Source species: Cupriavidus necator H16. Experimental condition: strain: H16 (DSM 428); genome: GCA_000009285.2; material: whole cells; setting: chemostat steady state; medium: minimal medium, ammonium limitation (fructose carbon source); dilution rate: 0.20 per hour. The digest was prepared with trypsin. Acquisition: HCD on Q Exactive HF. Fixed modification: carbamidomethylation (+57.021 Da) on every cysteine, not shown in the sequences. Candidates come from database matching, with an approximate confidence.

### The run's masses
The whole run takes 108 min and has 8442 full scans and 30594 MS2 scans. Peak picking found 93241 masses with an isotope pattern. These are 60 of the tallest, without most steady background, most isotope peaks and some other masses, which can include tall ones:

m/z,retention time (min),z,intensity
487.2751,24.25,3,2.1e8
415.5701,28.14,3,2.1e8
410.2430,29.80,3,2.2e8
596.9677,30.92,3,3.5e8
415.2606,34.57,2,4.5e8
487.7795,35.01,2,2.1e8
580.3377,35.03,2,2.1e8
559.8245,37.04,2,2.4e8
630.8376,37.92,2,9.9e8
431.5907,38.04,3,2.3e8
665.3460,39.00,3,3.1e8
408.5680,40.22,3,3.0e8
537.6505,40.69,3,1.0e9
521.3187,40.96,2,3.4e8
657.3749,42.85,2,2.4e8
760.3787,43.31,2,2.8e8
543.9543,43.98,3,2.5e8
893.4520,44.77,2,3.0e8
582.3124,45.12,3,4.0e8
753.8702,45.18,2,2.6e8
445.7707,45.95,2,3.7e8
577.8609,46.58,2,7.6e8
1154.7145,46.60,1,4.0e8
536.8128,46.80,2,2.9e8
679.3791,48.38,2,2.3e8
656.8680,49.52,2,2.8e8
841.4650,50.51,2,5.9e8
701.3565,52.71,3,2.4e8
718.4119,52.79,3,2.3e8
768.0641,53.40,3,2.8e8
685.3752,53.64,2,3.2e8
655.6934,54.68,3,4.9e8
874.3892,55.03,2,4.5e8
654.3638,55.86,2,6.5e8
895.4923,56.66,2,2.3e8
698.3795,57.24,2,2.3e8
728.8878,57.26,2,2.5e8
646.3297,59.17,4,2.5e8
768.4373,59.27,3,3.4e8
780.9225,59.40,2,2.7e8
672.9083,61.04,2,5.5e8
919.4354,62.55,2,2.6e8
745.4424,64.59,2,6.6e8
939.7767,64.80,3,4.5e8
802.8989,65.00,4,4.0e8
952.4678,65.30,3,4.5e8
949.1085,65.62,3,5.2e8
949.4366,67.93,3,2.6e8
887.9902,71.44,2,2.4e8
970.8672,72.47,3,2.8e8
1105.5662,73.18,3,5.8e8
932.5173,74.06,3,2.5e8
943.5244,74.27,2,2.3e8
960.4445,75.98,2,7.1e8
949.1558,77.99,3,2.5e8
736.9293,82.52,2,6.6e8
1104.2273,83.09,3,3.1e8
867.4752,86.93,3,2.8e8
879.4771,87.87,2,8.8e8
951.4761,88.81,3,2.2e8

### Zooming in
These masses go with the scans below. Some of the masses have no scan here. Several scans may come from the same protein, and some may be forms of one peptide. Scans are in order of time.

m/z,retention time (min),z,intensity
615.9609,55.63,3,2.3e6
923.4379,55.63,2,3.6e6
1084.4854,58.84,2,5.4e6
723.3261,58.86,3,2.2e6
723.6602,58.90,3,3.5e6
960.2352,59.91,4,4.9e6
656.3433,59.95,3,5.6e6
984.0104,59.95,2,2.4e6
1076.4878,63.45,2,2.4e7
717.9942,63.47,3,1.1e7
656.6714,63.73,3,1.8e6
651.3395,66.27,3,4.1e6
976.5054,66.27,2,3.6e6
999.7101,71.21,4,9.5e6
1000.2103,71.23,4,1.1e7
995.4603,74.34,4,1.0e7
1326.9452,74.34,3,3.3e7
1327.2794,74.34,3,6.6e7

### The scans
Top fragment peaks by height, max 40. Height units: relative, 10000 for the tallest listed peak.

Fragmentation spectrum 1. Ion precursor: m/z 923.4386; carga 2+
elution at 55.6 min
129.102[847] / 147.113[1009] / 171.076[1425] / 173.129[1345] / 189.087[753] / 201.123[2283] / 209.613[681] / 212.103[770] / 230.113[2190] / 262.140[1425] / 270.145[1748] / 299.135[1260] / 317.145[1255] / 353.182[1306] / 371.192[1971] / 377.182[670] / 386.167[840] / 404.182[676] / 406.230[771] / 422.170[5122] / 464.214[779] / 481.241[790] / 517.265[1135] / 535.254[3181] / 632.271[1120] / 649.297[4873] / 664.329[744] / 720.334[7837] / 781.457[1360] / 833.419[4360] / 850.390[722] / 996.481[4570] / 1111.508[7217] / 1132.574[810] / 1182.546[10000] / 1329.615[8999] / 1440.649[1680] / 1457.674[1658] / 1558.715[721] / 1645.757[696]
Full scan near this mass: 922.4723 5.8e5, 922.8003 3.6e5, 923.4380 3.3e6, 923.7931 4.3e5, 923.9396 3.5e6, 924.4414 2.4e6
Matches:
1) LSSTQFADYLANLCDK (secure, 99%)
Peak identities: 129.102 is y1-H2O, 147.113 is y1, 171.076 is internal ST-H2O, 173.129 is a2, 189.087 is internal ST, 201.123 is b2, 212.103 is internal TQ-H2O, 230.113 is internal TQ, 262.140 is y2, 270.145 is b3-H2O, 299.135 is internal STQ-H2O, 317.145 is internal STQ, 371.192 is b4-H2O, 377.182 is internal TQF, 422.170 is y3, 464.214 is internal STQF, 517.265 is b5, 535.254 is y4, 632.271 is y5-NH3, 649.297 is y5, 664.329 is b6, 720.334 is y6, 833.419 is y7, 850.390 is b8, 996.481 is y8, 1111.508 is y9, 1182.546 is y10, 1329.615 is y11, 1440.649 is y12-NH3, 1457.674 is y12, 1558.715 is y13, 1645.757 is y14

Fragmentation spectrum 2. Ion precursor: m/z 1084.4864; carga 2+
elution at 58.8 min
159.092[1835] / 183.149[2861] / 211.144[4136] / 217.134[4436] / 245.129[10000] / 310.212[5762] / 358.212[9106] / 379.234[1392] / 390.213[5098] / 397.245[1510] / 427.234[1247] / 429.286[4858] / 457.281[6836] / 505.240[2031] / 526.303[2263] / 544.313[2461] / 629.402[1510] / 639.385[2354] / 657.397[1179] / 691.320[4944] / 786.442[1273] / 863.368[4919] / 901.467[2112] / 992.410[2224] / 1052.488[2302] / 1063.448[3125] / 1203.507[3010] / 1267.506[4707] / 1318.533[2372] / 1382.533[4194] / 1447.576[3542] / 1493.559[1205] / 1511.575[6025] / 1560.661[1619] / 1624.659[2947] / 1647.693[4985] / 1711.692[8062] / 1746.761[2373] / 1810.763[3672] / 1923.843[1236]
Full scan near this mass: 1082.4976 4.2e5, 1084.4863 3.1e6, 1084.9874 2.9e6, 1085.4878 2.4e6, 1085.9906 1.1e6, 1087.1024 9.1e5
Matches:
1) FPIVSIEDGM(ox)AEGDWDGWK (secure, 99%)
Peak identities: 159.092 is W immonium, 183.149 is internal PI-CO, 211.144 is internal PI, 217.134 is a2, 245.129 is b2, 310.212 is internal PIV, 358.212 is b3, 390.213 is y3, 397.245 is internal PIVS, 429.286 is a4, 457.281 is b4, 505.240 is y4, 526.303 is b5-H2O, 544.313 is b5, 629.402 is a6, 639.385 is b6-H2O, 657.397 is b6, 691.320 is y5, 786.442 is b7, 863.368 is y7, 901.467 is b8, 992.410 is y8, 1052.488 is p-CH4SO++, 1063.448 is y9, 1203.507 is y11-CH4SO, 1267.506 is y11, 1318.533 is y12-CH4SO, 1382.533 is y12, 1447.576 is y13-CH4SO, 1493.559 is y13-H2O, 1511.575 is y13, 1560.661 is y14-CH4SO, 1624.659 is y14, 1647.693 is y15-CH4SO, 1711.692 is y15, 1746.761 is y16-CH4SO, 1810.763 is y16, 1923.843 is y17

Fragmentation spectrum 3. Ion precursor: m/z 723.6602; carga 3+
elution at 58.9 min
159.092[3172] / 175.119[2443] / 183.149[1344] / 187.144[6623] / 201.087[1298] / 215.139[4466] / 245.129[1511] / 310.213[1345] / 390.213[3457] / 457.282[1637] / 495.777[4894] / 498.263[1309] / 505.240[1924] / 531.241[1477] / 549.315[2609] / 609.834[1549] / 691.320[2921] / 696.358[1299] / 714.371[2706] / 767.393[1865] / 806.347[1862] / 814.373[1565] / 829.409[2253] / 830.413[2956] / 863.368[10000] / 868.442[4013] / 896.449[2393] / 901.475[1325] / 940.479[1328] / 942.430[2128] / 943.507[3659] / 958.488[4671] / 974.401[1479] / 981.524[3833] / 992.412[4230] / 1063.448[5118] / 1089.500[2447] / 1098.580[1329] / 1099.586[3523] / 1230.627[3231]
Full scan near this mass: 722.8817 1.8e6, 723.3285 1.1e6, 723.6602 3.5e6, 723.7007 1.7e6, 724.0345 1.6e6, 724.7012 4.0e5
Matches:
1) FPIVSIEDGM(ox)AEGDWDGWK via the M+1 peak (secure, 99%)
Peak identities: 159.092 is W immonium, 245.129 is b2, 310.213 is internal PIV, 390.213 is y3, 457.282 is b4, 505.240 is y4, 691.320 is y5, 806.347 is y6, 863.368 is y7, 901.475 is b8, 940.479 is b9-H2O, 958.488 is b9, 974.401 is y8-H2O, 992.412 is y8, 1063.448 is y9

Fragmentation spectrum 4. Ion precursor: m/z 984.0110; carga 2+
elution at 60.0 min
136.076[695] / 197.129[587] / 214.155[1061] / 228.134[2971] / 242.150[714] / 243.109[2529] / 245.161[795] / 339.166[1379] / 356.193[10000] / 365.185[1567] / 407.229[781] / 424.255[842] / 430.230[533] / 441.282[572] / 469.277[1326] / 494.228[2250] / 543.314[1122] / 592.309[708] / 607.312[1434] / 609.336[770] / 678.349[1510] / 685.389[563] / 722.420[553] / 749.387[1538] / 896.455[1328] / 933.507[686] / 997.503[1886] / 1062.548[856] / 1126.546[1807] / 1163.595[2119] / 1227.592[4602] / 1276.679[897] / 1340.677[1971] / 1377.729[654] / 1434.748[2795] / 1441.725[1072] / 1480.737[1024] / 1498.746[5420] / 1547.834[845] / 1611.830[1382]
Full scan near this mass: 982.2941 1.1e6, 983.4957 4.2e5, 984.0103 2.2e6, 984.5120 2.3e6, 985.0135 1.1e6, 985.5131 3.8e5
Matches:
1) INQIGTLTETFAAIEM(ox)AK (secure, 99%)
Peak identities: 214.155 is internal QI-CO, 228.134 is b2, 242.150 is internal QI, 243.109 is internal NQ, 339.166 is b3-NH3, 356.193 is b3, 365.185 is y3, 430.230 is y4-CH4SO, 441.282 is a4, 469.277 is b4, 494.228 is y4, 543.314 is y5-CH4SO, 607.312 is y5, 609.336 is b6-H2O, 678.349 is y6, 685.389 is y7-CH4SO, 722.420 is b7-H2O, 749.387 is y7, 896.455 is y8, 933.507 is y9-CH4SO, 997.503 is y9, 1062.548 is y10-CH4SO, 1126.546 is y10, 1163.595 is y11-CH4SO, 1227.592 is y11, 1276.679 is y12-CH4SO, 1340.677 is y12, 1377.729 is y13-CH4SO, 1434.748 is y14-CH4SO, 1441.725 is y13, 1480.737 is y14-H2O, 1498.746 is y14, 1547.834 is y15-CH4SO, 1611.830 is y15

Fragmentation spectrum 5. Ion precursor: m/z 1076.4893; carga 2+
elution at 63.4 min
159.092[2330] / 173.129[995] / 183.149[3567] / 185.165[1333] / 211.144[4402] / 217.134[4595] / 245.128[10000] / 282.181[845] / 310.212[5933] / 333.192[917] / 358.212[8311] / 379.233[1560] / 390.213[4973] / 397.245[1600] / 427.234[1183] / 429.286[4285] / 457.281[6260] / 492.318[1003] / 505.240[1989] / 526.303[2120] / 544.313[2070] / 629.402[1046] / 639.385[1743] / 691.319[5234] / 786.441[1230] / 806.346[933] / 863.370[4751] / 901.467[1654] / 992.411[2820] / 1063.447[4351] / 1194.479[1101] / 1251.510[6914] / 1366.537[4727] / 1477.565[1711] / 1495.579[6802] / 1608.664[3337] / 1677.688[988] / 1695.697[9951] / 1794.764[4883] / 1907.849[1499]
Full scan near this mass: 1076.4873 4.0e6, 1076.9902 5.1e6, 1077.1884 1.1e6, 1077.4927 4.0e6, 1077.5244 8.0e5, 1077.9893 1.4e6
Relative to scan 2, the neutral mass is about 15.99 Da lighter. The peaks in common include scan 2's b7, b8, y3, y4, y5, y7, y8 and y9. Moved by the same mass: scan 2's y11 to 1251.510, y12 to 1366.537, y13 to 1495.579, y14 to 1608.664, y15 to 1695.697.
Matches:
1) FPIVSIEDGMAEGDWDGWK (secure, 99%)
Peak identities: 159.092 is W immonium, 183.149 is internal PI-CO, 211.144 is internal PI, 217.134 is a2, 245.128 is b2, 310.212 is internal PIV, 333.192 is y2, 358.212 is b3, 390.213 is y3, 397.245 is internal PIVS, 429.286 is a4, 457.281 is b4, 505.240 is y4, 526.303 is b5-H2O, 544.313 is b5, 639.385 is b6-H2O, 691.319 is y5, 786.441 is b7, 806.346 is y6, 863.370 is y7, 901.467 is b8, 992.411 is y8, 1063.447 is y9, 1194.479 is y10, 1251.510 is y11, 1366.537 is y12, 1477.565 is y13-H2O, 1495.579 is y13, 1608.664 is y14, 1677.688 is y15-H2O, 1695.697 is y15, 1794.764 is y16, 1907.849 is y17

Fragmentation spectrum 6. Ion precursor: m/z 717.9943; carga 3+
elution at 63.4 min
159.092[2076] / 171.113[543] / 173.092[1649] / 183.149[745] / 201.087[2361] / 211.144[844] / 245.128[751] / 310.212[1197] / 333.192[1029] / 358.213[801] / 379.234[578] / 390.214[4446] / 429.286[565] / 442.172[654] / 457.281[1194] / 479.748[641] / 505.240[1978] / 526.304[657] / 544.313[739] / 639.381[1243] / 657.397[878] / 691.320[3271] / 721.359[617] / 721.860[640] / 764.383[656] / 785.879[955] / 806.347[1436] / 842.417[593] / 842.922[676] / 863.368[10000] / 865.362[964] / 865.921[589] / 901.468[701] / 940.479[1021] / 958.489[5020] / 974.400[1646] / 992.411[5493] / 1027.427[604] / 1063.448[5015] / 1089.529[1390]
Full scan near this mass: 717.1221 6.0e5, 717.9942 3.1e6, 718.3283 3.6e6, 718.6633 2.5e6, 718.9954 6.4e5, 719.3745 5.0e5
Same neutral mass as scan 5, at another charge and at about the same time. The peaks in common include scan 5's y2, y3, y4, y5, y6, y7, y8 and y9.
Matches:
1) FPIVSIEDGMAEGDWDGWK (secure, 98%)
Peak identities: 159.092 is W immonium, 173.092 is internal AE-CO, 183.149 is internal PI-CO, 201.087 is internal AE, 211.144 is internal PI, 245.128 is b2, 310.212 is internal PIV, 333.192 is y2, 358.213 is b3, 390.214 is y3, 429.286 is a4, 457.281 is b4, 505.240 is y4, 526.304 is b5-H2O, 544.313 is b5, 639.381 is b6-H2O, 657.397 is b6, 691.320 is y5, 806.347 is y6, 863.368 is y7, 901.468 is b8, 940.479 is b9-H2O, 958.489 is b9, 974.400 is y8-H2O, 992.411 is y8, 1063.448 is y9, 1089.529 is b10

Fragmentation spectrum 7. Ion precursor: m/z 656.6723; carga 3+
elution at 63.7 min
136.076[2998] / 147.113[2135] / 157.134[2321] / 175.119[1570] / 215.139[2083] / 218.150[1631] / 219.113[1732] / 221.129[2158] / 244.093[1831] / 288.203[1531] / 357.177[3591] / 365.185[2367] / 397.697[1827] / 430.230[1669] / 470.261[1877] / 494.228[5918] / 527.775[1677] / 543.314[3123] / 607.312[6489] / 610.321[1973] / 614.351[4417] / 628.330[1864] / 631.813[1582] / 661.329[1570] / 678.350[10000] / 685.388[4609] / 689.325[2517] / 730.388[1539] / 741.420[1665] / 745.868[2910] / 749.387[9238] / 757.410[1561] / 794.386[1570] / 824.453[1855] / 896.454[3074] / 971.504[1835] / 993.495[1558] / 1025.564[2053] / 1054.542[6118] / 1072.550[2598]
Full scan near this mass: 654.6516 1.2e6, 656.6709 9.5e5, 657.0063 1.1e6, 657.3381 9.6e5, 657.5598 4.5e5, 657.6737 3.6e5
Compared with scan 4, the neutral mass is about 0.99 Da heavier. Recurring here: that scan's y3, y4, y5, y6, y7 and y8. Moved by the same mass: scan 4's b3 to 357.177, b4 to 470.261.
Matches:
1) IN(deam)QIGTLTETFAAIEM(ox)AK (probable, 95%)
Peak identities: 147.113 is y1, 215.139 is internal TL, 218.150 is y2, 219.113 is internal FA, 244.093 is internal N(deam)Q, 357.177 is b3, 365.185 is y3, 430.230 is y4-CH4SO, 470.261 is b4, 494.228 is y4, 543.314 is y5-CH4SO, 607.312 is y5, 610.321 is b6-H2O, 614.351 is y6-CH4SO, 628.330 is b6, 661.329 is y6-NH3, 678.350 is y6, 685.388 is y7-CH4SO, 741.420 is b7, 749.387 is y7, 824.453 is b8-H2O, 896.454 is y8, 971.504 is b9, 1054.542 is b10-H2O, 1072.550 is b10

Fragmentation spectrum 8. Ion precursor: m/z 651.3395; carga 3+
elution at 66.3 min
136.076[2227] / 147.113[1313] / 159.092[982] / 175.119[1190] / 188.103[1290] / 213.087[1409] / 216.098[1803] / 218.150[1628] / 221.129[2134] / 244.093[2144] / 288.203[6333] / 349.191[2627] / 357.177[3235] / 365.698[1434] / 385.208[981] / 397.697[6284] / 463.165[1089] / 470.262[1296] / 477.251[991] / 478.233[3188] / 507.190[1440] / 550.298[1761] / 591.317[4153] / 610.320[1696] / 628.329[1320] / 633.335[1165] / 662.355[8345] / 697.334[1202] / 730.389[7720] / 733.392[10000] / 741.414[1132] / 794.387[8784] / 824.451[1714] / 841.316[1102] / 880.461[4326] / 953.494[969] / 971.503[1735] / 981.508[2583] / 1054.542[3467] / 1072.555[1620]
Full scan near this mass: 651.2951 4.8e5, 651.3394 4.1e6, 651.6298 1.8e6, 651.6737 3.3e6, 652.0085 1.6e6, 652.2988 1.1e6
Compared with scan 7, this peptide measures about 16.00 Da lighter. Shared peaks include scan 7's b3, b4, b6, b7, b9, b10, y1 and y2. Moved by the same mass: scan 7's y3 to 349.191, y4 to 478.233, y5 to 591.317, y6 to 662.355, y7 to 733.392.
Matches:
1) IN(deam)QIGTLTETFAAIEMAK (probable, 95%)
Peak identities: 147.113 is y1, 216.098 is internal N(deam)Q-CO, 218.150 is y2, 244.093 is internal N(deam)Q, 349.191 is y3, 357.177 is b3, 385.208 is internal AAIE, 470.262 is b4, 478.233 is y4, 591.317 is y5, 610.320 is b6-H2O, 628.329 is b6, 662.355 is y6, 733.392 is y7, 741.414 is b7, 824.451 is b8-H2O, 880.461 is y8, 953.494 is b9-H2O, 971.503 is b9, 981.508 is y9, 1054.542 is b10-H2O, 1072.555 is b10

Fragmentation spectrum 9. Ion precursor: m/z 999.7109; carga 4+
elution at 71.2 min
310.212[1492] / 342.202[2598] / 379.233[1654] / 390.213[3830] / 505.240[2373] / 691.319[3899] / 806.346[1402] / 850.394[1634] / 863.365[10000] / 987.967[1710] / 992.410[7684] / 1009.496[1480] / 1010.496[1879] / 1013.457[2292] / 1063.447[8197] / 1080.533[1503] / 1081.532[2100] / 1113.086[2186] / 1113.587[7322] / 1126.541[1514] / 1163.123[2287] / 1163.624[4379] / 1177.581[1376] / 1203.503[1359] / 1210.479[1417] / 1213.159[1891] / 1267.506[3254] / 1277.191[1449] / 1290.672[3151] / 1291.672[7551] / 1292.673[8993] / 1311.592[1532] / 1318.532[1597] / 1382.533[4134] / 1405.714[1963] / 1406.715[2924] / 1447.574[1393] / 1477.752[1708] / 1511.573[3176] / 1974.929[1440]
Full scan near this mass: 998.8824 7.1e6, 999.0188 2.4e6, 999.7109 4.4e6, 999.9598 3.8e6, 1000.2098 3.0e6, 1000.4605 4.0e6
Matches:
1) LSSTQFADYLANLCDKFPIVSIEDGM(ox)AEGDWDGWK via the M+1 peak (probable, 90%)
Peak identities: 310.212 is internal PIV, 390.213 is y3, 505.240 is y4, 691.319 is y5, 806.346 is y6, 850.394 is b8, 863.365 is y7, 987.967 is b17++, 992.410 is y8, 1013.457 is b9, 1063.447 is y9, 1126.541 is b10, 1177.581 is b21-NH3++, 1203.503 is y11-CH4SO, 1210.479 is y10, 1267.506 is y11, 1318.532 is y12-CH4SO, 1382.533 is y12, 1447.574 is y13-CH4SO, 1511.573 is y13, 1974.929 is b17

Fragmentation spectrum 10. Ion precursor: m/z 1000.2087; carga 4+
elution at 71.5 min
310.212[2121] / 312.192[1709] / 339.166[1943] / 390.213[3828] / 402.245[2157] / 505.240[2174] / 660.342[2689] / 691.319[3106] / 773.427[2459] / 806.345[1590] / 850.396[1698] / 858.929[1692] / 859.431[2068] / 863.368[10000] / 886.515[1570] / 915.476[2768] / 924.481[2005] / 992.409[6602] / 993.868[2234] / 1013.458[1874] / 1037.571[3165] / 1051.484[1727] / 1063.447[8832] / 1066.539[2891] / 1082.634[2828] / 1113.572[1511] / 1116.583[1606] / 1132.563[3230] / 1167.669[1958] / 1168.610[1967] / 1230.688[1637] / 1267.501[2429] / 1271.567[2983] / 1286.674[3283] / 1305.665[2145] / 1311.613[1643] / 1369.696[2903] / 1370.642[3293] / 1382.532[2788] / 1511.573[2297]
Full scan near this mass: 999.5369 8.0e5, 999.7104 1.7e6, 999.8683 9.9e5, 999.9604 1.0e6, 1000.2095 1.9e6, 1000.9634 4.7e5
Matches:
1) LSSTQFADYLANLCDKFPIVSIEDGM(ox)AEGDWDGWK via the M+3 peak (favoured, 65%)
2) LSSTQFADYLAN(deam)LCDKFPIVSIEDGM(ox)AEGDWDGWK via the M+2 peak (outside chance, 25%)
Deamidation and a 13C precursor both add about 1 Da.
Peak identities (best match): 310.212 is internal PIV, 390.213 is y3, 505.240 is y4, 691.319 is y5, 806.345 is y6, 850.396 is b8, 863.368 is y7, 992.409 is y8, 1013.458 is b9, 1063.447 is y9, 1267.501 is y11, 1311.613 is b12, 1382.532 is y12, 1511.573 is y13

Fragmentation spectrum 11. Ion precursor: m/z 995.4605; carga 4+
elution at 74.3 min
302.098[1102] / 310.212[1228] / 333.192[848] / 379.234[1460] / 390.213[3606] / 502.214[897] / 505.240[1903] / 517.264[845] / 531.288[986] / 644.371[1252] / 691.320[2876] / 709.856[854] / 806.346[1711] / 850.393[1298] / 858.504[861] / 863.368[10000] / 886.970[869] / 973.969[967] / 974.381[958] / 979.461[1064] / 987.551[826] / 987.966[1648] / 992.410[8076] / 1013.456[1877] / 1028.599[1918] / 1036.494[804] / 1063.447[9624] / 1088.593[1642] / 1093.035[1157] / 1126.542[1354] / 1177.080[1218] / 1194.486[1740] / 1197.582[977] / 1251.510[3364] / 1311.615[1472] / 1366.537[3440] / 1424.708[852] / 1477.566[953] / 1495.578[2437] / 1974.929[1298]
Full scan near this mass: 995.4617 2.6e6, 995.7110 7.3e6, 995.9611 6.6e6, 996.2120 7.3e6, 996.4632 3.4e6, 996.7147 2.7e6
Compared with scan 5, this peptide measures about 1826.85 Da heavier. Recurring here: that scan's y6, y7, y8, y9, y10, y11, y12 and y13.
Matches:
1) LSSTQFADYLANLCDKFPIVSIEDGMAEGDWDGWK (secure, 99%)
Peak identities: 302.098 is internal EDG, 310.212 is internal PIV, 333.192 is y2, 390.213 is y3, 505.240 is y4, 517.264 is b5, 691.320 is y5, 806.346 is y6, 850.393 is b8, 863.368 is y7, 979.461 is b17-NH3++, 987.966 is b17++, 992.410 is y8, 1013.456 is b9, 1036.494 is b18++, 1063.447 is y9, 1093.035 is b19++, 1126.542 is b10, 1177.080 is b21-H2O++, 1194.486 is y10, 1197.582 is b11, 1251.510 is y11, 1311.615 is b12, 1366.537 is y12, 1424.708 is b13, 1477.566 is y13-H2O, 1495.578 is y13, 1974.929 is b17

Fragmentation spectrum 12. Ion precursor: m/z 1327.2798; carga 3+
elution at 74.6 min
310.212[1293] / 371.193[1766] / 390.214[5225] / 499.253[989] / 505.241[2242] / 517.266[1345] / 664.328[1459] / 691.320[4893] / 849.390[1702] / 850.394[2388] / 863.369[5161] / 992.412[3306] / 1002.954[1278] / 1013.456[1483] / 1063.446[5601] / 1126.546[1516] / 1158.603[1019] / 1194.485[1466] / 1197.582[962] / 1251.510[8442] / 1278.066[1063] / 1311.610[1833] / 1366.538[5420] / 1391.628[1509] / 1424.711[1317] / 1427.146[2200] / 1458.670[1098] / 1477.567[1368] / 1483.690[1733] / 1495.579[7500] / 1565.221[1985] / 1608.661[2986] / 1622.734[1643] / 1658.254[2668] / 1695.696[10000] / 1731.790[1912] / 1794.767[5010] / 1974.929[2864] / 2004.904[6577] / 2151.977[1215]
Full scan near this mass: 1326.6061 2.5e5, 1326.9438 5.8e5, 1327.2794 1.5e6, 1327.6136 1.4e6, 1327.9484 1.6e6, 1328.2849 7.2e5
Matches:
1) LSSTQFADYLANLCDKFPIVSIEDGMAEGDWDGWK via the M+1 peak (secure, 99%)
Peak identities: 310.212 is internal PIV, 371.193 is b4-H2O, 390.214 is y3, 499.253 is b5-H2O, 505.241 is y4, 517.266 is b5, 664.328 is b6, 691.320 is y5, 850.394 is b8, 863.369 is y7, 992.412 is y8, 1002.954 is y18++, 1013.456 is b9, 1063.446 is y9, 1126.546 is b10, 1194.485 is y10, 1197.582 is b11, 1251.510 is y11, 1278.066 is y22++, 1366.538 is y12, 1391.628 is y24++, 1424.711 is b13, 1427.146 is y25++, 1477.567 is y13-H2O, 1483.690 is y26++, 1495.579 is y13, 1565.221 is y27++, 1608.661 is y14, 1622.734 is y28++, 1658.254 is y29++, 1695.696 is y15, 1731.790 is y30++, 1794.767 is y16, 1974.929 is b17, 2004.904 is y18, 2151.977 is y19

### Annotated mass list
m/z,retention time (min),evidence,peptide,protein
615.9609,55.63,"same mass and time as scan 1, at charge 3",LSSTQFADYLANLCDK,eno
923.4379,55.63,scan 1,LSSTQFADYLANLCDK,eno
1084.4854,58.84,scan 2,FPIVSIEDGM(ox)AEGDWDGWK,eno
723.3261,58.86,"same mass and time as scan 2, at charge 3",FPIVSIEDGM(ox)AEGDWDGWK,eno
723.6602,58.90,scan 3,FPIVSIEDGM(ox)AEGDWDGWK via the M+1 peak,eno
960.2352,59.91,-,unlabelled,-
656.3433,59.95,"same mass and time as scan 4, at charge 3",INQIGTLTETFAAIEM(ox)AK,eno
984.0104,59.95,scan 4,INQIGTLTETFAAIEM(ox)AK,eno
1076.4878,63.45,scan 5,FPIVSIEDGMAEGDWDGWK,eno
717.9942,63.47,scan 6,FPIVSIEDGMAEGDWDGWK,eno
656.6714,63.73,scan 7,IN(deam)QIGTLTETFAAIEM(ox)AK,eno
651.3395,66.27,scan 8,IN(deam)QIGTLTETFAAIEMAK,eno
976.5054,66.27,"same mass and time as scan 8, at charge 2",IN(deam)QIGTLTETFAAIEMAK,eno
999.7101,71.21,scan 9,LSSTQFADYLANLCDKFPIVSIEDGM(ox)AEGDWDGWK via the M+1 peak,eno
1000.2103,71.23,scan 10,LSSTQFADYLANLCDKFPIVSIEDGM(ox)AEGDWDGWK via the M+3 peak (uncertain),eno
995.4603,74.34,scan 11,LSSTQFADYLANLCDKFPIVSIEDGMAEGDWDGWK,eno
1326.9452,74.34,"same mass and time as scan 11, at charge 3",LSSTQFADYLANLCDKFPIVSIEDGMAEGDWDGWK,eno
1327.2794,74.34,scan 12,LSSTQFADYLANLCDKFPIVSIEDGMAEGDWDGWK via the M+1 peak,eno

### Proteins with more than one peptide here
- Scans 1, 2, 3, 4, 5, 6, 7, 8, 9, 10, 11 and 12: 4 peptides of Enolase (eno, Q0KCE2). These scans cover residues 265-299 and 340-357 of its 429 residues.